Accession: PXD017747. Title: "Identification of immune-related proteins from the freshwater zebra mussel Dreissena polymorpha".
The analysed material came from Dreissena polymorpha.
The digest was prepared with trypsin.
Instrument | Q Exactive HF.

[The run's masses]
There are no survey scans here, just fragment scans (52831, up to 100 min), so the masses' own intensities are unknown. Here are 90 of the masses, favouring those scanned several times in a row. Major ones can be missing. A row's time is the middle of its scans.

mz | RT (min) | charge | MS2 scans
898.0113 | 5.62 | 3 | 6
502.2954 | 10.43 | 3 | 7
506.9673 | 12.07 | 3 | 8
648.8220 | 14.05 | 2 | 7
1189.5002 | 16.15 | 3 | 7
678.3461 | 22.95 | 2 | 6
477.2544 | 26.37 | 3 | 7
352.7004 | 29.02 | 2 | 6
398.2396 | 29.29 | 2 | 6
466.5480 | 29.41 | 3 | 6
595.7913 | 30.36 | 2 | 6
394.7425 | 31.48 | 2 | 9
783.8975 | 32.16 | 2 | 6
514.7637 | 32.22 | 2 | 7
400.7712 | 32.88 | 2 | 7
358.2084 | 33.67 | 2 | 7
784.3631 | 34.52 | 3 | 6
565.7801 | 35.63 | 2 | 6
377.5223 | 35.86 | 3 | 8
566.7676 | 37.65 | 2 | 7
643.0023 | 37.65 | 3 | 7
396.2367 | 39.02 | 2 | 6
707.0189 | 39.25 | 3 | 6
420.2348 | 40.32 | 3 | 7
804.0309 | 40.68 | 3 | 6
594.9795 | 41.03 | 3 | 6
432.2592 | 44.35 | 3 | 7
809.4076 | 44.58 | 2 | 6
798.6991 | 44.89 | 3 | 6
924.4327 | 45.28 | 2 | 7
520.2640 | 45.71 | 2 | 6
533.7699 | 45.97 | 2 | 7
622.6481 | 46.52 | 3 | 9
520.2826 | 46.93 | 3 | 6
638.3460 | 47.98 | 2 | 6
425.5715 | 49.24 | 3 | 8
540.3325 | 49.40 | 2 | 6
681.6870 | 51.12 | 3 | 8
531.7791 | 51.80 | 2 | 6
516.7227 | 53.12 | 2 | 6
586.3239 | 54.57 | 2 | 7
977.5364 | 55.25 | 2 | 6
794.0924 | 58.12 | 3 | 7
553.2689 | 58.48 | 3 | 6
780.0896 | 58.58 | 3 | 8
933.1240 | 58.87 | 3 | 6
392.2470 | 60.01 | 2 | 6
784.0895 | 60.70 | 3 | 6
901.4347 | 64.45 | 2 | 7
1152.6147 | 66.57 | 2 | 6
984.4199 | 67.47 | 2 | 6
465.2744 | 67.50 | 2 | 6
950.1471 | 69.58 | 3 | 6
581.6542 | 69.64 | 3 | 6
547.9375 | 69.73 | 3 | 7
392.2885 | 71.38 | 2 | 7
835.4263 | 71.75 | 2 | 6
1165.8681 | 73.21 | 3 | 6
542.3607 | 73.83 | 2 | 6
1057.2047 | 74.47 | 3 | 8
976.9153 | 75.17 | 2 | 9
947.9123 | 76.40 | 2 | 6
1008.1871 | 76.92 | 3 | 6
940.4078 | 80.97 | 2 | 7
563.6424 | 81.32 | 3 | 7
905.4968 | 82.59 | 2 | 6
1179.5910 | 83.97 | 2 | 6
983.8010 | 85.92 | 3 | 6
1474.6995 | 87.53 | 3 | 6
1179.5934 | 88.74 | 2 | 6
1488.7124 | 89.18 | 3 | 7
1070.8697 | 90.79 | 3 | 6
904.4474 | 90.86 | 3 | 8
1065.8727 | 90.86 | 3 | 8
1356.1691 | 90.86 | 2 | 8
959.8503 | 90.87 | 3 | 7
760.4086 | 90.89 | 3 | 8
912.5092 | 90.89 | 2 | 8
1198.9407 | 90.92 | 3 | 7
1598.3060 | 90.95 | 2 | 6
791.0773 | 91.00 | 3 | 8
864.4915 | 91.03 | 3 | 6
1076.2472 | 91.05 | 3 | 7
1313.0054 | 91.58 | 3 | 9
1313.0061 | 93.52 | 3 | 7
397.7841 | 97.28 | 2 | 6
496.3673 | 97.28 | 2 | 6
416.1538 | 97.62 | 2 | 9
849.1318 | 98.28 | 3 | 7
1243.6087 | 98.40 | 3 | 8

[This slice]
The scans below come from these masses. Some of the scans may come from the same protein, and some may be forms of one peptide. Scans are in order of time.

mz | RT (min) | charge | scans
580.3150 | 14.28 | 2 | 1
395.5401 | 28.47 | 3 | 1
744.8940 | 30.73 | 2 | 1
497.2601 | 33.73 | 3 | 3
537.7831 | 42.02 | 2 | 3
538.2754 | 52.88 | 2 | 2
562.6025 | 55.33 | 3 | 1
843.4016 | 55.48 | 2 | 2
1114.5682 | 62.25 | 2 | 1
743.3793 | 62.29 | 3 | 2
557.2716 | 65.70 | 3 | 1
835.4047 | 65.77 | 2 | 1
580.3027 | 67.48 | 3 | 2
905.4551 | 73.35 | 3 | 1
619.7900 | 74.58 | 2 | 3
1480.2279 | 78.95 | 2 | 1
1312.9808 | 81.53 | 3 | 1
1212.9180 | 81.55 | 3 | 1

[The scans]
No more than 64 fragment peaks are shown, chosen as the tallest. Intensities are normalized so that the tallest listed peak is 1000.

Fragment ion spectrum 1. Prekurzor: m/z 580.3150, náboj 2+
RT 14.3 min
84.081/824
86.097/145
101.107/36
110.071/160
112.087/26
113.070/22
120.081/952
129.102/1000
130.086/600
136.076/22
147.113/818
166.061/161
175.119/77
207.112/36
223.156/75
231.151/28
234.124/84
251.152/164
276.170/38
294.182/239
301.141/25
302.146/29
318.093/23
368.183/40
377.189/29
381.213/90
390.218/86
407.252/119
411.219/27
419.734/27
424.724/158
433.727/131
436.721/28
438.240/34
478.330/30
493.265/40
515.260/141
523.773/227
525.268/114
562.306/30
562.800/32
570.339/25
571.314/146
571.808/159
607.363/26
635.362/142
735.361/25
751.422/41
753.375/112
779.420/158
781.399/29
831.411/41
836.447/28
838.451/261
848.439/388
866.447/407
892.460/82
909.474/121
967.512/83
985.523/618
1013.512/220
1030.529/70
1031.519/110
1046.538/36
Likeliest peptide: IHRVESGSFK
Certainty: 0.99
Annotated peaks:
84.081/824 = imm K-NH3
86.097/145 = imm L/I
101.107/36 = imm K
110.071/160 = imm H
112.087/26 = imm R-NH3
113.070/22 = ?
120.081/952 = imm F
129.102/1000 = y1-H2O
130.086/600 = y1-NH3
136.076/22 = ?
147.113/818 = y1
166.061/161 = ?
175.119/77 = ?
207.112/36 = ?
223.156/75 = a2
231.151/28 = ?
234.124/84 = ?
251.152/164 = b2
276.170/38 = y2-H2O
294.182/239 = y2
301.141/25 = ?
302.146/29 = ?
318.093/23 = ?
368.183/40 = y7-H2O++
377.189/29 = y7++
381.213/90 = y3
390.218/86 = ?
407.252/119 = b3
411.219/27 = ?
419.734/27 = ?
424.724/158 = b8-H2O++
433.727/131 = b8++
436.721/28 = ?
438.240/34 = y4
478.330/30 = ?
493.265/40 = ?
515.260/141 = y9-NH3++
523.773/227 = y9++
525.268/114 = y5
562.306/30 = ?
562.800/32 = ?
570.339/25 = ?
571.314/146 = precursor-H2O++
571.808/159 = precursor-NH3++
607.363/26 = ?
635.362/142 = b5
735.361/25 = y7-H2O
751.422/41 = a7
753.375/112 = y7
779.420/158 = b7
781.399/29 = ?
831.411/41 = ?
836.447/28 = ?
838.451/261 = a8
848.439/388 = b8-H2O
866.447/407 = b8
892.460/82 = y8-NH3
909.474/121 = y8
967.512/83 = ?
985.523/618 = a9
1013.512/220 = b9
1030.529/70 = ?
1031.519/110 = ?
1046.538/36 = y9

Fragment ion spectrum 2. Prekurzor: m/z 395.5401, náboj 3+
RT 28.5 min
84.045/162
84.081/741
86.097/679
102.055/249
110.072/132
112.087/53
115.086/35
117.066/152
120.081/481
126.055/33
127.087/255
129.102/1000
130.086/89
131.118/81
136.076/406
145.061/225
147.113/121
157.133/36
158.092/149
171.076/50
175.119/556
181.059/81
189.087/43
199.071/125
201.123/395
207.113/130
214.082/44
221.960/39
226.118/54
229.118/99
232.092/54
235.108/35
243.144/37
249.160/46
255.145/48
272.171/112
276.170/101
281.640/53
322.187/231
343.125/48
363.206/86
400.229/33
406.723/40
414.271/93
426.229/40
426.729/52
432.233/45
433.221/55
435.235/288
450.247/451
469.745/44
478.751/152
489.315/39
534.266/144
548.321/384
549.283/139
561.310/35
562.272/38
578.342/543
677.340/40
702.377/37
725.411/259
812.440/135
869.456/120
Likeliest peptide: VESGSFKQFR
Certainty: 0.99
Annotated peaks:
84.045/162 = imm E-H2O
84.081/741 = imm K-NH3
86.097/679 = ?
102.055/249 = imm E
110.072/132 = ?
112.087/53 = imm R-NH3
115.086/35 = ?
117.066/152 = int SG-CO
120.081/481 = imm F
126.055/33 = ?
127.087/255 = ?
129.102/1000 = ?
130.086/89 = ?
131.118/81 = ?
136.076/406 = ?
145.061/225 = int SG
147.113/121 = ?
157.133/36 = ?
158.092/149 = y1-NH3
171.076/50 = ?
175.119/556 = y1
181.059/81 = ?
189.087/43 = ?
199.071/125 = ?
201.123/395 = a2
207.113/130 = int SF-CO
214.082/44 = int SGS-H2O
221.960/39 = ?
226.118/54 = ?
229.118/99 = b2
232.092/54 = int SGS
235.108/35 = int SF
243.144/37 = ?
249.160/46 = ?
255.145/48 = ?
272.171/112 = ?
276.170/101 = int FK
281.640/53 = ?
322.187/231 = y2
343.125/48 = ?
363.206/86 = y5++
400.229/33 = ?
406.723/40 = y6++
414.271/93 = ?
426.229/40 = y7-H2O++
426.729/52 = ?
432.233/45 = y3-H2O
433.221/55 = y3-NH3
435.235/288 = y7++
450.247/451 = y3
469.745/44 = y8-H2O++
478.751/152 = y8++
489.315/39 = ?
534.266/144 = y9-H2O++
548.321/384 = ?
549.283/139 = ?
561.310/35 = y4-NH3
562.272/38 = ?
578.342/543 = y4
677.340/40 = ?
702.377/37 = ?
725.411/259 = y5
812.440/135 = y6
869.456/120 = y7

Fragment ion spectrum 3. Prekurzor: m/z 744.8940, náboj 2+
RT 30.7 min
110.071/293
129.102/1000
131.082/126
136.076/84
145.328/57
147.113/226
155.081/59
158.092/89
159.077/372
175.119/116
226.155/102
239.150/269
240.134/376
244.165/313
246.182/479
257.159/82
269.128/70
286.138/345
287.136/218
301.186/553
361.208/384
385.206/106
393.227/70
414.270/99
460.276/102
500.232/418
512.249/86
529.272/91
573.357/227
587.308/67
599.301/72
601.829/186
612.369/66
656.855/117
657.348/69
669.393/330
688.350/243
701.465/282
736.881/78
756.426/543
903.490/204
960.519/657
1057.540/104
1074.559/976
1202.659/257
Likeliest peptide: SAQKNGFSGPTLGPK
Certainty: 0.99
Annotated peaks:
110.071/293 = ?
129.102/1000 = y1-H2O
131.082/126 = a2
136.076/84 = ?
145.328/57 = ?
147.113/226 = y1
155.081/59 = int GP
158.092/89 = ?
159.077/372 = b2
175.119/116 = ?
226.155/102 = y2-H2O
239.150/269 = ?
240.134/376 = ?
244.165/313 = y2
246.182/479 = ?
257.159/82 = int QK
269.128/70 = b3-H2O
286.138/345 = ?
287.136/218 = b3
301.186/553 = y3
361.208/384 = ?
385.206/106 = ?
393.227/70 = ?
414.270/99 = y4
460.276/102 = ?
500.232/418 = ?
512.249/86 = b5-NH3
529.272/91 = b5
573.357/227 = ?
587.308/67 = ?
599.301/72 = ?
601.829/186 = y12++
612.369/66 = y6
656.855/117 = y13-H2O++
657.348/69 = y13-NH3++
669.393/330 = y7
688.350/243 = ?
701.465/282 = ?
736.881/78 = ?
756.426/543 = y8
903.490/204 = y9
960.519/657 = y10
1057.540/104 = y11-NH3
1074.559/976 = y11
1202.659/257 = y12

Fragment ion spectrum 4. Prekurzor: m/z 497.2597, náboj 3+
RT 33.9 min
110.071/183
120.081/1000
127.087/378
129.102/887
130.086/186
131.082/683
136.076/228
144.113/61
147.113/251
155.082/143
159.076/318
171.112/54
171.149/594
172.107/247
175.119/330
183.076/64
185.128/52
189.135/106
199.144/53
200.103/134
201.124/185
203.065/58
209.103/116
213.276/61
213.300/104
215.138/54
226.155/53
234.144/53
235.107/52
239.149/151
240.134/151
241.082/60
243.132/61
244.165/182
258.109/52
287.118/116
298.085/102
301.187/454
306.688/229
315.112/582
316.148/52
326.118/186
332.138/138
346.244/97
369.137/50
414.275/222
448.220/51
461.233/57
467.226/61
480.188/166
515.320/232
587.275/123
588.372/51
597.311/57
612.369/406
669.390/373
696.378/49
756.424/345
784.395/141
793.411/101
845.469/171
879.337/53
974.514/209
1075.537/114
Against scan 3, this peptide measures about 0.98 Da heavier. The peaks in common include scan 3's b2, y1, y2, y3, y4, y6, y7 and y8. Moved by the same mass: that scan's y11 to 1075.54.
Likeliest peptide: SAQKN[Deamidated]GFSGPTLGPK
Certainty: 0.95
Annotated peaks:
110.071/183 = ?
120.081/1000 = imm F
127.087/378 = int GP-CO
129.102/887 = y1-H2O
130.086/186 = y1-NH3
131.082/683 = a2
136.076/228 = ?
144.113/61 = ?
147.113/251 = y1
155.082/143 = int GP
159.076/318 = b2
171.112/54 = int LG
171.149/594 = ?
172.107/247 = int AQ-CO
175.119/330 = ?
183.076/64 = ?
185.128/52 = ?
189.135/106 = ?
199.144/53 = ?
200.103/134 = int AQ
201.124/185 = ?
203.065/58 = ?
209.103/116 = ?
213.276/61 = ?
213.300/104 = ?
215.138/54 = int TL
226.155/53 = y2-H2O
234.144/53 = ?
235.107/52 = int FS
239.149/151 = ?
240.134/151 = ?
241.082/60 = ?
243.132/61 = ?
244.165/182 = y2
258.109/52 = ?
287.118/116 = ?
298.085/102 = ?
301.187/454 = y3
306.688/229 = y6++
315.112/582 = ?
316.148/52 = ?
326.118/186 = ?
332.138/138 = ?
346.244/97 = ?
369.137/50 = ?
414.275/222 = y4
448.220/51 = int KN[Deamidated]GF
461.233/57 = ?
467.226/61 = ?
480.188/166 = ?
515.320/232 = y5
587.275/123 = b6
588.372/51 = ?
597.311/57 = ?
612.369/406 = y6
669.390/373 = y7
696.378/49 = ?
756.424/345 = y8
784.395/141 = ?
793.411/101 = ?
845.469/171 = ?
879.337/53 = ?
974.514/209 = ?
1075.537/114 = y11

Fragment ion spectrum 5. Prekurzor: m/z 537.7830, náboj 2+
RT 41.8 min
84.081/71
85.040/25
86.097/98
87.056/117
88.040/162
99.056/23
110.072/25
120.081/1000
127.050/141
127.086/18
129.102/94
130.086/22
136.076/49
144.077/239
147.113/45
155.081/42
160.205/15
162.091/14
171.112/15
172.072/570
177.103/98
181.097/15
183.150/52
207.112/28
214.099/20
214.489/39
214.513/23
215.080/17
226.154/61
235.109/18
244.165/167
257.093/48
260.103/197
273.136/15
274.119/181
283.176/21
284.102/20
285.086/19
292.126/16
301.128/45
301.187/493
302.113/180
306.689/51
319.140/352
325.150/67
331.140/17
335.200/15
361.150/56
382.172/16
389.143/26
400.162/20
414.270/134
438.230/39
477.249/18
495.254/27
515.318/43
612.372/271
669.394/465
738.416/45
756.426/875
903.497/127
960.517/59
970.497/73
Against scan 3, this peptide measures about 414.22 Da lighter. Recurring here: scan 3's y2, y3, y4, y6, y7, y8, y9 and y10.
Likeliest peptide: NGFSGPTLGPK
Certainty: 0.99
Annotated peaks:
84.081/71 = imm K-NH3
85.040/25 = ?
86.097/98 = imm L/I
87.056/117 = a1
88.040/162 = ?
99.056/23 = ?
110.072/25 = ?
120.081/1000 = imm F
127.050/141 = ?
127.086/18 = int GP-CO
129.102/94 = y1-H2O
130.086/22 = y1-NH3
136.076/49 = ?
144.077/239 = a2
147.113/45 = y1
155.081/42 = int GP
160.205/15 = ?
162.091/14 = ?
171.112/15 = int LG
172.072/570 = b2
177.103/98 = ?
181.097/15 = ?
183.150/52 = ?
207.112/28 = int FS-CO
214.099/20 = ?
214.489/39 = ?
214.513/23 = ?
215.080/17 = ?
226.154/61 = y2-H2O
235.109/18 = int FS
244.165/167 = y2
257.093/48 = ?
260.103/197 = ?
273.136/15 = ?
274.119/181 = ?
283.176/21 = y3-H2O
284.102/20 = ?
285.086/19 = ?
292.126/16 = ?
301.128/45 = b3-H2O
301.187/493 = y3
302.113/180 = b3-NH3
306.689/51 = y6++
319.140/352 = b3
325.150/67 = ?
331.140/17 = ?
335.200/15 = y7++
361.150/56 = ?
382.172/16 = ?
389.143/26 = b4-NH3
400.162/20 = ?
414.270/134 = y4
438.230/39 = ?
477.249/18 = ?
495.254/27 = ?
515.318/43 = y5
612.372/271 = y6
669.394/465 = y7
738.416/45 = y8-H2O
756.426/875 = y8
903.497/127 = y9
960.517/59 = y10
970.497/73 = ?

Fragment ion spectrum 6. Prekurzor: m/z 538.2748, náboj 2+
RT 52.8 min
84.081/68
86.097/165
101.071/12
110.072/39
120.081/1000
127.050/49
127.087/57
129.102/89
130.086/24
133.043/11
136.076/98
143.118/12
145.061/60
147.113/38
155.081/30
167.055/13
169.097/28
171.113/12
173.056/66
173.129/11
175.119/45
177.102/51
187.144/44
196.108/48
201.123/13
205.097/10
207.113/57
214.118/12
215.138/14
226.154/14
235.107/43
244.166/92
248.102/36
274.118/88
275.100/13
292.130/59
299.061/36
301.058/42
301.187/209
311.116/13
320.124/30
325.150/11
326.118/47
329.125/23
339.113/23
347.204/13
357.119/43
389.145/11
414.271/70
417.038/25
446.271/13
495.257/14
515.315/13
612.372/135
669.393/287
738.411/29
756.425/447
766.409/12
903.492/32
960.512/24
Relative to scan 5, the neutral mass is about 0.98 Da heavier. The peaks in common include that scan's y3, y4, y5, y6, y7, y8, y9 and y10. Shifted by that mass: scan 5's b2 to 173.06, b3 to 320.12.
Likeliest peptide: N[Deamidated]GFSGPTLGPK
Certainty: 0.99
Annotated peaks:
84.081/68 = imm K-NH3
86.097/165 = imm L/I
101.071/12 = ?
110.072/39 = ?
120.081/1000 = imm F
127.050/49 = ?
127.087/57 = int GP-CO
129.102/89 = y1-H2O
130.086/24 = y1-NH3
133.043/11 = ?
136.076/98 = ?
143.118/12 = int LG-CO
145.061/60 = a2
147.113/38 = y1
155.081/30 = int GP
167.055/13 = ?
169.097/28 = ?
171.113/12 = int LG
173.056/66 = b2
173.129/11 = ?
175.119/45 = ?
177.102/51 = int GF-CO
187.144/44 = int TL-CO
196.108/48 = ?
201.123/13 = ?
205.097/10 = int GF
207.113/57 = int FS-CO
214.118/12 = ?
215.138/14 = int TL
226.154/14 = y2-H2O
235.107/43 = int FS
244.166/92 = y2
248.102/36 = ?
274.118/88 = ?
275.100/13 = ?
292.130/59 = a3
299.061/36 = ?
301.058/42 = ?
301.187/209 = y3
311.116/13 = ?
320.124/30 = b3
325.150/11 = ?
326.118/47 = ?
329.125/23 = ?
339.113/23 = ?
347.204/13 = ?
357.119/43 = ?
389.145/11 = b4-H2O
414.271/70 = y4
417.038/25 = ?
446.271/13 = ?
495.257/14 = ?
515.315/13 = y5
612.372/135 = y6
669.393/287 = y7
738.411/29 = y8-H2O
756.425/447 = y8
766.409/12 = ?
903.492/32 = y9
960.512/24 = y10

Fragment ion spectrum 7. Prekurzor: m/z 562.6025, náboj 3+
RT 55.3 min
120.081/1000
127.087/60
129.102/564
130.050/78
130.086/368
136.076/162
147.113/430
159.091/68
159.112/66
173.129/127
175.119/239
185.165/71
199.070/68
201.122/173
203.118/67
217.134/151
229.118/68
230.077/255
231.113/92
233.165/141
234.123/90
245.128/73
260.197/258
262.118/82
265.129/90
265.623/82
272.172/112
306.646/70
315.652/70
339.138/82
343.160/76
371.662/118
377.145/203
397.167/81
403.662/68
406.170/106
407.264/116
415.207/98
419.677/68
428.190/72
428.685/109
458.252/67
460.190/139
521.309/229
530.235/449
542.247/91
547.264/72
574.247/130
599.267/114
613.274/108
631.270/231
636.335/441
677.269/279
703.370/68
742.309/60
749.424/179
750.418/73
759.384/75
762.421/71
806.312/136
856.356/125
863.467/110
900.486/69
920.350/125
Likeliest peptide: QFRDM[Oxidation]ENIDNFLK
Certainty: 0.99
Annotated peaks:
120.081/1000 = imm F
127.087/60 = ?
129.102/564 = y1-H2O
130.050/78 = ?
130.086/368 = y1-NH3
136.076/162 = ?
147.113/430 = y1
159.091/68 = ?
159.112/66 = ?
173.129/127 = ?
175.119/239 = ?
185.165/71 = ?
199.070/68 = ?
201.122/173 = int ID-CO
203.118/67 = ?
217.134/151 = ?
229.118/68 = int ID
230.077/255 = int DN
231.113/92 = ?
233.165/141 = ?
234.123/90 = int NF-CO
245.128/73 = ?
260.197/258 = y2
262.118/82 = int NF
265.129/90 = b4-H2O++
265.623/82 = b4-NH3++
272.172/112 = ?
306.646/70 = ?
315.652/70 = ?
339.138/82 = b5-NH3++
343.160/76 = int NID
371.662/118 = ?
377.145/203 = int DNF
397.167/81 = ?
403.662/68 = b6-NH3++
406.170/106 = ?
407.264/116 = y3
415.207/98 = b3-NH3
419.677/68 = ?
428.190/72 = ?
428.685/109 = ?
458.252/67 = ?
460.190/139 = b7-H2O++
521.309/229 = y4
530.235/449 = b4-NH3
542.247/91 = ?
547.264/72 = b4
574.247/130 = b9-H2O++
599.267/114 = ?
613.274/108 = ?
631.270/231 = b10-H2O++
636.335/441 = y5
677.269/279 = b5-NH3
703.370/68 = ?
742.309/60 = ?
749.424/179 = y6
750.418/73 = ?
759.384/75 = ?
762.421/71 = ?
806.312/136 = b6-NH3
856.356/125 = ?
863.467/110 = y7
900.486/69 = ?
920.350/125 = b7-NH3

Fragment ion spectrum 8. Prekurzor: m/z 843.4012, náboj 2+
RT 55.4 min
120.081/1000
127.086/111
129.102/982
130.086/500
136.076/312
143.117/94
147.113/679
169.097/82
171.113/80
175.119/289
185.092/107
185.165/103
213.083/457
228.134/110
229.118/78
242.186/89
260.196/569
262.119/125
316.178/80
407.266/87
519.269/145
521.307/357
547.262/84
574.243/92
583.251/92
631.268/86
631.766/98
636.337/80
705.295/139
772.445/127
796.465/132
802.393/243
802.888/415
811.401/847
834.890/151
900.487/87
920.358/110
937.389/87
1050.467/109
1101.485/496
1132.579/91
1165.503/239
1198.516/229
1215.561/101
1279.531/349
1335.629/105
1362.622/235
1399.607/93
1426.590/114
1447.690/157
The same neutral mass as scan 7, at another charge and at about the same time. Shared peaks include that scan's b4, y1, y2, y3, y4 and y5.
Likeliest peptide: QFRDM[Oxidation]ENIDNFLK
Certainty: 0.99
Annotated peaks:
120.081/1000 = imm F
127.086/111 = ?
129.102/982 = y1-H2O
130.086/500 = y1-NH3
136.076/312 = ?
143.117/94 = ?
147.113/679 = y1
169.097/82 = ?
171.113/80 = ?
175.119/289 = ?
185.092/107 = ?
185.165/103 = ?
213.083/457 = ?
228.134/110 = int NI
229.118/78 = int ID
242.186/89 = y2-H2O
260.196/569 = y2
262.119/125 = int NF
316.178/80 = ?
407.266/87 = y3
519.269/145 = a4
521.307/357 = y4
547.262/84 = b4
574.243/92 = b9-H2O++
583.251/92 = b9++
631.268/86 = b10-H2O++
631.766/98 = b10-NH3++
636.337/80 = y5
705.295/139 = b11-NH3++
772.445/127 = ?
796.465/132 = ?
802.393/243 = ?
802.888/415 = ?
811.401/847 = precursor-CH4SO++
834.890/151 = precursor-NH3++
900.487/87 = ?
920.358/110 = b7-NH3
937.389/87 = b7
1050.467/109 = b8
1101.485/496 = ?
1132.579/91 = ?
1165.503/239 = b9
1198.516/229 = ?
1215.561/101 = ?
1279.531/349 = b10
1335.629/105 = ?
1362.622/235 = ?
1399.607/93 = ?
1426.590/114 = b11
1447.690/157 = ?

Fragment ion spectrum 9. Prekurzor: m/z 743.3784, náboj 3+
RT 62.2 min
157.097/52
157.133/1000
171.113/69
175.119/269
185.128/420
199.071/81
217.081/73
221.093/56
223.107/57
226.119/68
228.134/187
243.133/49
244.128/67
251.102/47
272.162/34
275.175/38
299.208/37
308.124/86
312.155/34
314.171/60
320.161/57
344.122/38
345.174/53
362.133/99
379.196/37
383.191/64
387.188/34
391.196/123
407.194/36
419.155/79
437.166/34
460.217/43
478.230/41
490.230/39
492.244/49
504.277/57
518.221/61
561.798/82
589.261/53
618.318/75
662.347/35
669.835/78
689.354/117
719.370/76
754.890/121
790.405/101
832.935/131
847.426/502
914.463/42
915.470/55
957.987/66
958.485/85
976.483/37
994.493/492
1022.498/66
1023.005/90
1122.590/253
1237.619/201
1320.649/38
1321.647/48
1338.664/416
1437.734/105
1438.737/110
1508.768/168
Likeliest peptide: AIESYGVAVTDKFGTANLTDR
Certainty: 0.99
Annotated peaks:
157.097/52 = int GV
157.133/1000 = a2
171.113/69 = int VA
175.119/269 = y1
185.128/420 = b2
199.071/81 = int ES-H2O
217.081/73 = int ES
221.093/56 = int YG
223.107/57 = int SY-CO
226.119/68 = ?
228.134/187 = int NL
243.133/49 = int IE
244.128/67 = y4-NH3++
251.102/47 = int SY
272.162/34 = int AVT
275.175/38 = ?
299.208/37 = ?
308.124/86 = int SYG
312.155/34 = ?
314.171/60 = b3
320.161/57 = int YGV
344.122/38 = ?
345.174/53 = int TDK
362.133/99 = ?
379.196/37 = ?
383.191/64 = b4-H2O
387.188/34 = int AVTD
391.196/123 = y3
407.194/36 = int SYGV
419.155/79 = ?
437.166/34 = int ESYG
460.217/43 = ?
478.230/41 = ?
490.230/39 = ?
492.244/49 = int TDKF
504.277/57 = y4
518.221/61 = ?
561.798/82 = y10++
589.261/53 = ?
618.318/75 = y5
662.347/35 = ?
669.835/78 = y12++
689.354/117 = y6
719.370/76 = y13++
754.890/121 = y14++
790.405/101 = y7
832.935/131 = y16++
847.426/502 = y8
914.463/42 = y17++
915.470/55 = ?
957.987/66 = y18++
958.485/85 = y18++ isotope
976.483/37 = y9-H2O
994.493/492 = y9
1022.498/66 = y19++
1023.005/90 = y19++ isotope
1122.590/253 = y10
1237.619/201 = y11
1320.649/38 = y12-H2O
1321.647/48 = y12-NH3
1338.664/416 = y12
1437.734/105 = y13
1438.737/110 = y13 isotope
1508.768/168 = y14

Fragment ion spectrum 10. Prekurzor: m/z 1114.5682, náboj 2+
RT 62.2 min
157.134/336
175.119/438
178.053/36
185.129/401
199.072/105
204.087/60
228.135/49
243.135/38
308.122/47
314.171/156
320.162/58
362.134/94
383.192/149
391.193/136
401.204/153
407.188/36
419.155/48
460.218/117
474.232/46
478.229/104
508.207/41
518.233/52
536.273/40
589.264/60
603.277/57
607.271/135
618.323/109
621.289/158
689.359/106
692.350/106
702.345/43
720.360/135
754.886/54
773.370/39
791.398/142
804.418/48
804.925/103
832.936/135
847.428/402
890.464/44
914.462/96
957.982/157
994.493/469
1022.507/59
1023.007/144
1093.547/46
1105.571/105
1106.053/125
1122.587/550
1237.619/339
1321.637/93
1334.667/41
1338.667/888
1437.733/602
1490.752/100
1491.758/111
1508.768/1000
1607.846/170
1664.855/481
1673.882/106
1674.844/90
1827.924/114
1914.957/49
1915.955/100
The same neutral mass as scan 9, in a different charge state and at about the same time. Recurring here: that scan's y12, y13, y14, y14++, y16++, y17++, y18++ and y19++.
Likeliest peptide: AIESYGVAVTDKFGTANLTDR
Certainty: 0.99
Annotated peaks:
157.134/336 = a2
175.119/438 = y1
178.053/36 = ?
185.129/401 = b2
199.072/105 = ?
204.087/60 = ?
228.135/49 = int NL
243.135/38 = int IE
308.122/47 = int SYG
314.171/156 = b3
320.162/58 = int YGV
362.134/94 = ?
383.192/149 = b4-H2O
391.193/136 = y3
401.204/153 = b4
407.188/36 = ?
419.155/48 = ?
460.218/117 = ?
474.232/46 = ?
478.229/104 = ?
508.207/41 = ?
518.233/52 = ?
536.273/40 = ?
589.264/60 = ?
603.277/57 = b6-H2O
607.271/135 = ?
618.323/109 = y5
621.289/158 = b6
689.359/106 = y6
692.350/106 = ?
702.345/43 = b7-H2O
720.360/135 = b7
754.886/54 = y14++
773.370/39 = ?
791.398/142 = b8
804.418/48 = y15++
804.925/103 = ?
832.936/135 = y16++
847.428/402 = y8
890.464/44 = b9
914.462/96 = y17++
957.982/157 = y18++
994.493/469 = y9
1022.507/59 = y19++
1023.007/144 = ?
1093.547/46 = ?
1105.571/105 = precursor-H2O++
1106.053/125 = precursor-NH3++
1122.587/550 = y10
1237.619/339 = y11
1321.637/93 = y12-NH3
1334.667/41 = ?
1338.667/888 = y12
1437.733/602 = y13
1490.752/100 = y14-H2O
1491.758/111 = y14-NH3
1508.768/1000 = y14
1607.846/170 = y15
1664.855/481 = y16
1673.882/106 = ?
1674.844/90 = ?
1827.924/114 = y17
1914.957/49 = y18
1915.955/100 = y18 isotope

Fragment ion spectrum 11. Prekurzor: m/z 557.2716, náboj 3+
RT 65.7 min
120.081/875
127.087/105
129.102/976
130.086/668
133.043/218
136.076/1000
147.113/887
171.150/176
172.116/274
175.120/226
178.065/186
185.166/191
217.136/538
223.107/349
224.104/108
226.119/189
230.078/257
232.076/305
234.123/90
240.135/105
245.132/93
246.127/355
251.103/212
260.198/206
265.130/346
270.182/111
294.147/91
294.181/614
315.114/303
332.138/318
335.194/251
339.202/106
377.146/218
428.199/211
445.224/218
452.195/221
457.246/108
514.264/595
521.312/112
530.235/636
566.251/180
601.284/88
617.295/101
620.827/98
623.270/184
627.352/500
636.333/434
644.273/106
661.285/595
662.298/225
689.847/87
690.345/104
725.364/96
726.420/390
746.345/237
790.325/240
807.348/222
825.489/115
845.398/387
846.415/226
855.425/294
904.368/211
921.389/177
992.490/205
Against scan 7, this peptide measures about 15.99 Da lighter. Shared peaks include scan 7's y1, y2, y4 and y5.
Likeliest peptide: QFRDMENIDNFLK
Certainty: 0.99
Annotated peaks:
120.081/875 = imm F
127.087/105 = ?
129.102/976 = y1-H2O
130.086/668 = y1-NH3
133.043/218 = ?
136.076/1000 = ?
147.113/887 = y1
171.150/176 = ?
172.116/274 = ?
175.120/226 = ?
178.065/186 = ?
185.166/191 = ?
217.136/538 = ?
223.107/349 = ?
224.104/108 = ?
226.119/189 = ?
230.078/257 = ?
232.076/305 = ?
234.123/90 = ?
240.135/105 = ?
245.132/93 = ?
246.127/355 = ?
251.103/212 = ?
260.198/206 = y2
265.130/346 = b4-H2O++
270.182/111 = ?
294.147/91 = ?
294.181/614 = ?
315.114/303 = ?
332.138/318 = ?
335.194/251 = ?
339.202/106 = ?
377.146/218 = int DNF
428.199/211 = ?
445.224/218 = ?
452.195/221 = b7-H2O++
457.246/108 = ?
514.264/595 = ?
521.312/112 = y4
530.235/636 = b4-NH3
566.251/180 = b9-H2O++
601.284/88 = ?
617.295/101 = ?
620.827/98 = ?
623.270/184 = b10-H2O++
627.352/500 = ?
636.333/434 = y5
644.273/106 = ?
661.285/595 = b5-NH3
662.298/225 = ?
689.847/87 = ?
690.345/104 = ?
725.364/96 = ?
726.420/390 = ?
746.345/237 = ?
790.325/240 = b6-NH3
807.348/222 = b6
825.489/115 = ?
845.398/387 = ?
846.415/226 = ?
855.425/294 = ?
904.368/211 = b7-NH3
921.389/177 = b7
992.490/205 = y8

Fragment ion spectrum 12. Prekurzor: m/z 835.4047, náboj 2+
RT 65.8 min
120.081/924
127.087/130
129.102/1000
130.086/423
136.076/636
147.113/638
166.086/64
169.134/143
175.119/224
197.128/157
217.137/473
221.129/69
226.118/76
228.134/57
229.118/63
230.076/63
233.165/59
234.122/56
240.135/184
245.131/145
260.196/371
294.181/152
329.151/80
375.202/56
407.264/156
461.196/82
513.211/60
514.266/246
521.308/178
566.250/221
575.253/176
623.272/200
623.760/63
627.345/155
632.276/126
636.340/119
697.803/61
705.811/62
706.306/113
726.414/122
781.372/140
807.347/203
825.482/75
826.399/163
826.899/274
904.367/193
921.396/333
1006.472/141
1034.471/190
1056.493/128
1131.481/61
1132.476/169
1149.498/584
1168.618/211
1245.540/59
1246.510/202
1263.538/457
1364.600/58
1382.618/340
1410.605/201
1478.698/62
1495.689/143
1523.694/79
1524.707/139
The same neutral mass as scan 11, at another charge and at about the same time. Recurring here: scan 11's b6, b7, y1, y2, y4 and y5.
Likeliest peptide: QFRDMENIDNFLK
Certainty: 0.99
Annotated peaks:
120.081/924 = imm F
127.087/130 = ?
129.102/1000 = y1-H2O
130.086/423 = y1-NH3
136.076/636 = ?
147.113/638 = y1
166.086/64 = ?
169.134/143 = ?
175.119/224 = ?
197.128/157 = ?
217.137/473 = ?
221.129/69 = ?
226.118/76 = ?
228.134/57 = int NI
229.118/63 = int ID
230.076/63 = int DN
233.165/59 = ?
234.122/56 = ?
240.135/184 = ?
245.131/145 = ?
260.196/371 = y2
294.181/152 = ?
329.151/80 = ?
375.202/56 = int NFL
407.264/156 = y3
461.196/82 = b7++
513.211/60 = ?
514.266/246 = ?
521.308/178 = y4
566.250/221 = b9-H2O++
575.253/176 = b9++
623.272/200 = b10-H2O++
623.760/63 = b10-NH3++
627.345/155 = ?
632.276/126 = b10++
636.340/119 = y5
697.803/61 = ?
705.811/62 = b11++
706.306/113 = ?
726.414/122 = ?
781.372/140 = ?
807.347/203 = b6
825.482/75 = ?
826.399/163 = precursor-H2O++
826.899/274 = precursor-NH3++
904.367/193 = b7-NH3
921.396/333 = b7
1006.472/141 = a8
1034.471/190 = b8
1056.493/128 = ?
1131.481/61 = b9-H2O
1132.476/169 = b9-NH3
1149.498/584 = b9
1168.618/211 = ?
1245.540/59 = b10-H2O
1246.510/202 = b10-NH3
1263.538/457 = b10
1364.600/58 = ?
1382.618/340 = a11
1410.605/201 = b11
1478.698/62 = ?
1495.689/143 = a12
1523.694/79 = b12
1524.707/139 = y12-NH3

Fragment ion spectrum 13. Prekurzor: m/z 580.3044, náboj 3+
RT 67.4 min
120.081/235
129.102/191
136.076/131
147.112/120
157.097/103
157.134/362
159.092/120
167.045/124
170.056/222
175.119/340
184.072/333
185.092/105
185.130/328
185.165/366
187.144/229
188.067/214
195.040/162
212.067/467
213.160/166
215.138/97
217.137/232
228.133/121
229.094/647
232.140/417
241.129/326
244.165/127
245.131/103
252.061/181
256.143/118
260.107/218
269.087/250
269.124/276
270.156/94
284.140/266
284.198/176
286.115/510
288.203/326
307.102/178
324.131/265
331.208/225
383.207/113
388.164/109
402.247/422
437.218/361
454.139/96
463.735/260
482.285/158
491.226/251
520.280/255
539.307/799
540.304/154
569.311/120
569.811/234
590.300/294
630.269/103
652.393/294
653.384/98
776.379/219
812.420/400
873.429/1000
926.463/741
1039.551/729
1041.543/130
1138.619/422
Likeliest peptide: NNGMAIVLNC[Carbamidomethyl]IHAVGR
Certainty: 0.90
Annotated peaks:
120.081/235 = ?
129.102/191 = int VG-CO
136.076/131 = ?
147.112/120 = ?
157.097/103 = int VG
157.134/362 = int AI-CO
159.092/120 = ?
167.045/124 = ?
170.056/222 = ?
175.119/340 = y1
184.072/333 = ?
185.092/105 = ?
185.130/328 = int AI
185.165/366 = int IV-CO
187.144/229 = ?
188.067/214 = ?
195.040/162 = ?
212.067/467 = b2-NH3
213.160/166 = int IV
215.138/97 = ?
217.137/232 = ?
228.133/121 = int LN
229.094/647 = b2
232.140/417 = y2
241.129/326 = ?
244.165/127 = ?
245.131/103 = ?
252.061/181 = ?
256.143/118 = ?
260.107/218 = int GMA
269.087/250 = b3-NH3
269.124/276 = ?
270.156/94 = y5++
284.140/266 = ?
284.198/176 = int AIV
286.115/510 = b3
288.203/326 = ?
307.102/178 = ?
324.131/265 = ?
331.208/225 = y3
383.207/113 = ?
388.164/109 = int LNC[Carbamidomethyl]
402.247/422 = y4
437.218/361 = ?
454.139/96 = ?
463.735/260 = y8++
482.285/158 = ?
491.226/251 = ?
520.280/255 = y9++
539.307/799 = y5
540.304/154 = ?
569.311/120 = ?
569.811/234 = y10++
590.300/294 = ?
630.269/103 = ?
652.393/294 = y6
653.384/98 = ?
776.379/219 = ?
812.420/400 = y7
873.429/1000 = ?
926.463/741 = y8
1039.551/729 = y9
1041.543/130 = ?
1138.619/422 = y10

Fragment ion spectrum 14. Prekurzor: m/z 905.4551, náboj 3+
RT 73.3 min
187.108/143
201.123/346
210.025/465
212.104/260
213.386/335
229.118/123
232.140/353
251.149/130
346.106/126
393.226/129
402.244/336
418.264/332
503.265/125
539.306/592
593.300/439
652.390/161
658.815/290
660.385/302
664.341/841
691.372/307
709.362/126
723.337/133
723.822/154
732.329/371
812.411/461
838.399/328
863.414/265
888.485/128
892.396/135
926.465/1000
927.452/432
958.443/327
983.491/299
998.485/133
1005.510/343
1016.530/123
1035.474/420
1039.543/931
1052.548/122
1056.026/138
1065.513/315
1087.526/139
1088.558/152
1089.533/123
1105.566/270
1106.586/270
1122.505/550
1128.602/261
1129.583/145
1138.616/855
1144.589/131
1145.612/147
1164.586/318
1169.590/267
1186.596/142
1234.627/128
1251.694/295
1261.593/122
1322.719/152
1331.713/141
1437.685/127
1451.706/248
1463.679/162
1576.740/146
Against scan 13, the neutral mass is about 975.45 Da heavier. Shared peaks include that scan's y2, y4, y5, y6, y7, y8, y9 and y10. Moved by the same mass: that scan's b3 to 1261.59 (b12 here).
Likeliest peptide: FGTANLTDRNNGMAIVLNC[Carbamidomethyl]IHAVGR
Certainty: 0.99
Annotated peaks:
187.108/143 = ?
201.123/346 = ?
210.025/465 = ?
212.104/260 = ?
213.386/335 = ?
229.118/123 = ?
232.140/353 = y2
251.149/130 = int IH
346.106/126 = ?
393.226/129 = ?
402.244/336 = y4
418.264/332 = ?
503.265/125 = ?
539.306/592 = y5
593.300/439 = ?
652.390/161 = y6
658.815/290 = ?
660.385/302 = ?
664.341/841 = ?
691.372/307 = ?
709.362/126 = ?
723.337/133 = b14-H2O++
723.822/154 = b14-NH3++
732.329/371 = b14++
812.411/461 = y7
838.399/328 = b16++
863.414/265 = ?
888.485/128 = ?
892.396/135 = ?
926.465/1000 = y8
927.452/432 = ?
958.443/327 = ?
983.491/299 = ?
998.485/133 = ?
1005.510/343 = y18++
1016.530/123 = ?
1035.474/420 = ?
1039.543/931 = y9
1052.548/122 = ?
1056.026/138 = y19++
1065.513/315 = ?
1087.526/139 = ?
1088.558/152 = ?
1089.533/123 = ?
1105.566/270 = ?
1106.586/270 = ?
1122.505/550 = ?
1128.602/261 = ?
1129.583/145 = ?
1138.616/855 = y10
1144.589/131 = ?
1145.612/147 = ?
1164.586/318 = ?
1169.590/267 = y21++
1186.596/142 = ?
1234.627/128 = ?
1251.694/295 = y11
1261.593/122 = b12
1322.719/152 = y12
1331.713/141 = ?
1437.685/127 = ?
1451.706/248 = ?
1463.679/162 = b14
1576.740/146 = b15
Further peaks fit a co-eluting peptide: AAIHAEAPPFVEM[Oxidation]SVQQEVLETGIK/3 at m/z 904.13, with 393.23 (b4) | 418.26 (y4) | 593.30 (b6) | 660.39 (y6) | 664.34 (b7)

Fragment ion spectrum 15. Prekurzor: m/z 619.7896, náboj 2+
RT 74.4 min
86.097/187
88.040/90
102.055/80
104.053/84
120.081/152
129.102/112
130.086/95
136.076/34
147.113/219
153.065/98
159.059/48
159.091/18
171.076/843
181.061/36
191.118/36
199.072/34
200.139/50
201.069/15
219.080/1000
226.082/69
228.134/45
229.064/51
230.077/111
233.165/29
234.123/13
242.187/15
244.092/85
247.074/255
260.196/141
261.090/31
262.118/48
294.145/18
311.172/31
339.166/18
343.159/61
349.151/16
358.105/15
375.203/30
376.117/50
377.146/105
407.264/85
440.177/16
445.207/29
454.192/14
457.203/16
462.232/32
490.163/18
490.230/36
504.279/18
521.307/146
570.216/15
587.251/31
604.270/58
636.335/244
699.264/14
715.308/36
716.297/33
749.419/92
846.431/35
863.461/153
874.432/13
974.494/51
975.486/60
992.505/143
Compared with scan 11, the neutral mass is about 431.23 Da lighter. Shared peaks include scan 11's y1, y2, y4, y5 and y8. Moved by the same mass: that scan's b6 to 376.12 (b3 here), b7 to 490.16 (b4 here).
Likeliest peptide: DMENIDNFLK
Certainty: 0.99
Annotated peaks:
86.097/187 = imm L/I
88.040/90 = a1
102.055/80 = imm E
104.053/84 = imm M
120.081/152 = imm F
129.102/112 = y1-H2O
130.086/95 = y1-NH3
136.076/34 = ?
147.113/219 = y1
153.065/98 = ?
159.059/48 = ?
159.091/18 = ?
171.076/843 = ?
181.061/36 = ?
191.118/36 = ?
199.072/34 = ?
200.139/50 = int NI-CO
201.069/15 = ?
219.080/1000 = a2
226.082/69 = int EN-H2O
228.134/45 = int NI
229.064/51 = b2-H2O
230.077/111 = int DN
233.165/29 = ?
234.123/13 = int NF-CO
242.187/15 = y2-H2O
244.092/85 = int EN
247.074/255 = b2
260.196/141 = y2
261.090/31 = int ME
262.118/48 = int NF
294.145/18 = ?
311.172/31 = ?
339.166/18 = ?
343.159/61 = int NID
349.151/16 = ?
358.105/15 = b3-H2O
375.203/30 = int NFL
376.117/50 = b3
377.146/105 = int DNF
407.264/85 = y3
440.177/16 = ?
445.207/29 = ?
454.192/14 = ?
457.203/16 = int NIDN
462.232/32 = ?
490.163/18 = b4
490.230/36 = int IDNF
504.279/18 = y4-NH3
521.307/146 = y4
570.216/15 = ?
587.251/31 = ?
604.270/58 = ?
636.335/244 = y5
699.264/14 = ?
715.308/36 = ?
716.297/33 = ?
749.419/92 = y6
846.431/35 = y7-NH3
863.461/153 = y7
874.432/13 = ?
974.494/51 = y8-H2O
975.486/60 = y8-NH3
992.505/143 = y8

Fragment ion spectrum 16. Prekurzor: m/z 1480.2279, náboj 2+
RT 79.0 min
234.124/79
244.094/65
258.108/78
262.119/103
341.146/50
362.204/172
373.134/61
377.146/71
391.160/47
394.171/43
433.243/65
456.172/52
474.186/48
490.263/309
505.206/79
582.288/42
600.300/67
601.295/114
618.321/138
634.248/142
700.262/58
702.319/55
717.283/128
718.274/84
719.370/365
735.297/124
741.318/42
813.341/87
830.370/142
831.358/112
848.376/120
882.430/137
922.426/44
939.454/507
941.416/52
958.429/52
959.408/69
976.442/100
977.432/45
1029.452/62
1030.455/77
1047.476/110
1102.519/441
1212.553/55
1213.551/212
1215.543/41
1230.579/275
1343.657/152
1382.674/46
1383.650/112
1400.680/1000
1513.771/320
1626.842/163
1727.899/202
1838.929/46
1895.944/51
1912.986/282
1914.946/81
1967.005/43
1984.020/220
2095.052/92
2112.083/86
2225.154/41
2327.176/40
Likeliest peptide: NFDQETLQAGQTLIGLQYGYTQGASQK
Certainty: 0.99
Annotated peaks:
234.124/79 = a2
244.094/65 = int DQ
258.108/78 = int QE
262.119/103 = b2
341.146/50 = ?
362.204/172 = y3
373.134/61 = int DQE
377.146/71 = b3
391.160/47 = int FDQ
394.171/43 = ?
433.243/65 = y4
456.172/52 = ?
474.186/48 = int DQET
490.263/309 = y5
505.206/79 = b4
582.288/42 = ?
600.300/67 = ?
601.295/114 = y6-NH3
618.321/138 = y6
634.248/142 = b5
700.262/58 = ?
702.319/55 = ?
717.283/128 = b6-H2O
718.274/84 = b6-NH3
719.370/365 = y7
735.297/124 = b6
741.318/42 = ?
813.341/87 = ?
830.370/142 = b7-H2O
831.358/112 = b7-NH3
848.376/120 = b7
882.430/137 = y8
922.426/44 = y9-NH3
939.454/507 = y9
941.416/52 = ?
958.429/52 = b8-H2O
959.408/69 = b8-NH3
976.442/100 = b8
977.432/45 = ?
1029.452/62 = ?
1030.455/77 = b9-NH3
1047.476/110 = b9
1102.519/441 = y10
1212.553/55 = y11-H2O
1213.551/212 = y11-NH3
1215.543/41 = b11-NH3
1230.579/275 = y11
1343.657/152 = y12
1382.674/46 = y13-H2O
1383.650/112 = y13-NH3
1400.680/1000 = y13
1513.771/320 = y14
1626.842/163 = y15
1727.899/202 = y16
1838.929/46 = y17-NH3
1895.944/51 = y18-NH3
1912.986/282 = y18
1914.946/81 = ?
1967.005/43 = y19-NH3
1984.020/220 = y19
2095.052/92 = y20-NH3
2112.083/86 = y20
2225.154/41 = y21
2327.176/40 = ?

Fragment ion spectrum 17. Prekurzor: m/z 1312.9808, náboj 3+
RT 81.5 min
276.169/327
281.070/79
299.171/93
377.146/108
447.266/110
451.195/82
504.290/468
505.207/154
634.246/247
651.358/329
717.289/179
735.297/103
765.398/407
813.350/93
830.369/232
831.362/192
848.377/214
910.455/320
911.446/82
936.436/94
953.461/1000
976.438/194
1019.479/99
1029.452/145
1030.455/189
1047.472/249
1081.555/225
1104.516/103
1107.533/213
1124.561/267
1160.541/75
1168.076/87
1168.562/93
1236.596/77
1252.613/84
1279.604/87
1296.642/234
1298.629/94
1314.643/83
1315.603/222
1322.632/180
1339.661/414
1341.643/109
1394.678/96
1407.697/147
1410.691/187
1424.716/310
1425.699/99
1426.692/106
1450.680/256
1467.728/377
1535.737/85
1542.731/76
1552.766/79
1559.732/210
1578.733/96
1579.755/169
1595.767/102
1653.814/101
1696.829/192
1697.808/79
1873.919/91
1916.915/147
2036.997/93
Relative to scan 16, the neutral mass is about 977.48 Da heavier. Shared peaks include that scan's b3, b4, b5, b6, b7, b8 and b9. Moved by the same mass: scan 16's y3 to 1339.66 (y11 here), y4 to 1410.69 (y12 here), y5 to 1467.73 (y13 here), y6 to 1595.77 (y14 here), y7 to 1696.83 (y15 here).
Likeliest peptide: NFDQETLQAGQTLIGLQYGYTQGASQK[hydroxyisobutyryl]GMNFGKTR
Certainty: 0.90
Annotated peaks:
276.169/327 = y2
281.070/79 = ?
299.171/93 = int GLQ
377.146/108 = b3
447.266/110 = ?
451.195/82 = ?
504.290/468 = ?
505.207/154 = b4
634.246/247 = b5
651.358/329 = ?
717.289/179 = b6-H2O
735.297/103 = b6
765.398/407 = ?
813.350/93 = ?
830.369/232 = b7-H2O
831.362/192 = b7-NH3
848.377/214 = b7
910.455/320 = y8
911.446/82 = ?
936.436/94 = ?
953.461/1000 = ?
976.438/194 = b8
1019.479/99 = a9
1029.452/145 = b9-H2O
1030.455/189 = b9-NH3
1047.472/249 = b9
1081.555/225 = ?
1104.516/103 = b10
1107.533/213 = ?
1124.561/267 = ?
1160.541/75 = ?
1168.076/87 = ?
1168.562/93 = ?
1236.596/77 = ?
1252.613/84 = ?
1279.604/87 = ?
1296.642/234 = ?
1298.629/94 = ?
1314.643/83 = ?
1315.603/222 = b12-H2O
1322.632/180 = y11-NH3
1339.661/414 = y11
1341.643/109 = ?
1394.678/96 = ?
1407.697/147 = ?
1410.691/187 = y12
1424.716/310 = ?
1425.699/99 = ?
1426.692/106 = ?
1450.680/256 = ?
1467.728/377 = y13
1535.737/85 = ?
1542.731/76 = b28++
1552.766/79 = ?
1559.732/210 = ?
1578.733/96 = ?
1579.755/169 = ?
1595.767/102 = y14
1653.814/101 = ?
1696.829/192 = y15
1697.808/79 = ?
1873.919/91 = ?
1916.915/147 = y17
2036.997/93 = ?

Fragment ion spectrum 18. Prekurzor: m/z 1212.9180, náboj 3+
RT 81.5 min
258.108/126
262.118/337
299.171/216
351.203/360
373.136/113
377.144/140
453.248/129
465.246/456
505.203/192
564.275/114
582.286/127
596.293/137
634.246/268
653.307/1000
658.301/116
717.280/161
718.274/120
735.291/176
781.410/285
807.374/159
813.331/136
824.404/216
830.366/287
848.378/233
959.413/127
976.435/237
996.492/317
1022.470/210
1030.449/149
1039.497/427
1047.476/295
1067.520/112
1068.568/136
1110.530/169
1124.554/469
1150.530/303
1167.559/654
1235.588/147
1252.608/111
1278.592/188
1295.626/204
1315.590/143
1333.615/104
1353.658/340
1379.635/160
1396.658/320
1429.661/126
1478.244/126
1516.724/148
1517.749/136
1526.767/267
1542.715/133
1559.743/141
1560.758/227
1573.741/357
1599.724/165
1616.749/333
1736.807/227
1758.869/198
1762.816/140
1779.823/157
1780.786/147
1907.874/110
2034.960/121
Likeliest peptide: no peptide assigned

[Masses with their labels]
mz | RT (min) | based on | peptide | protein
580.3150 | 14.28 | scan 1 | IHRVESGSFK | Transgelin (A0A9D4H5V8)
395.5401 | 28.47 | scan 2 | VESGSFKQFR | Transgelin (A0A9D4H5V8)
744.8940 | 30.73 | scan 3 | SAQKNGFSGPTLGPK | Transgelin (A0A9D4H5V8)
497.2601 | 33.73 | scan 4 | SAQKN[Deamidated]GFSGPTLGPK | Transgelin (A0A9D4H5V8)
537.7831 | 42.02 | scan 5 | NGFSGPTLGPK | Transgelin (A0A9D4H5V8)
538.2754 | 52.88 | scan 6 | N[Deamidated]GFSGPTLGPK | Transgelin (A0A9D4H5V8)
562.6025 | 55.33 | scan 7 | QFRDM[Oxidation]ENIDNFLK | Transgelin (A0A9D4H5V8)
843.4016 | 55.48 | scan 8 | QFRDM[Oxidation]ENIDNFLK | Transgelin (A0A9D4H5V8)
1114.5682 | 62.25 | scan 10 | AIESYGVAVTDKFGTANLTDR | Transgelin (A0A9D4H5V8)
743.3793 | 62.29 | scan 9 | AIESYGVAVTDKFGTANLTDR | Transgelin (A0A9D4H5V8)
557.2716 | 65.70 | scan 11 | QFRDMENIDNFLK | Transgelin (A0A9D4H5V8)
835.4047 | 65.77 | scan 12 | QFRDMENIDNFLK | Transgelin (A0A9D4H5V8)
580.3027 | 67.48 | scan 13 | NNGMAIVLNC[Carbamidomethyl]IHAVGR | Transgelin (A0A9D4H5V8)
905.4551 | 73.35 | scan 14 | FGTANLTDRNNGMAIVLNC[Carbamidomethyl]IHAVGR | Transgelin (A0A9D4H5V8)
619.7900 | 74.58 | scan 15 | DMENIDNFLK | Transgelin (A0A9D4H5V8)
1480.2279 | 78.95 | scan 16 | NFDQETLQAGQTLIGLQYGYTQGASQK | Transgelin (A0A9D4H5V8)
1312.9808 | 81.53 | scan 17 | NFDQETLQAGQTLIGLQYGYTQGASQK[hydroxyisobutyryl]GMNFGKTR | Transgelin (A0A9D4H5V8)
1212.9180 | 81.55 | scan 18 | unknown | -

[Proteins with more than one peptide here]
- Scans 1, 2, 3, 4, 5, 6, 7, 8, 9, 10, 11, 12, 13, 14, 15, 16 and 17: 11 peptides of Transgelin (DPMN_103316, A0A9D4H5V8). These scans cover residues 82-156 and 164-198 of its 202 residues.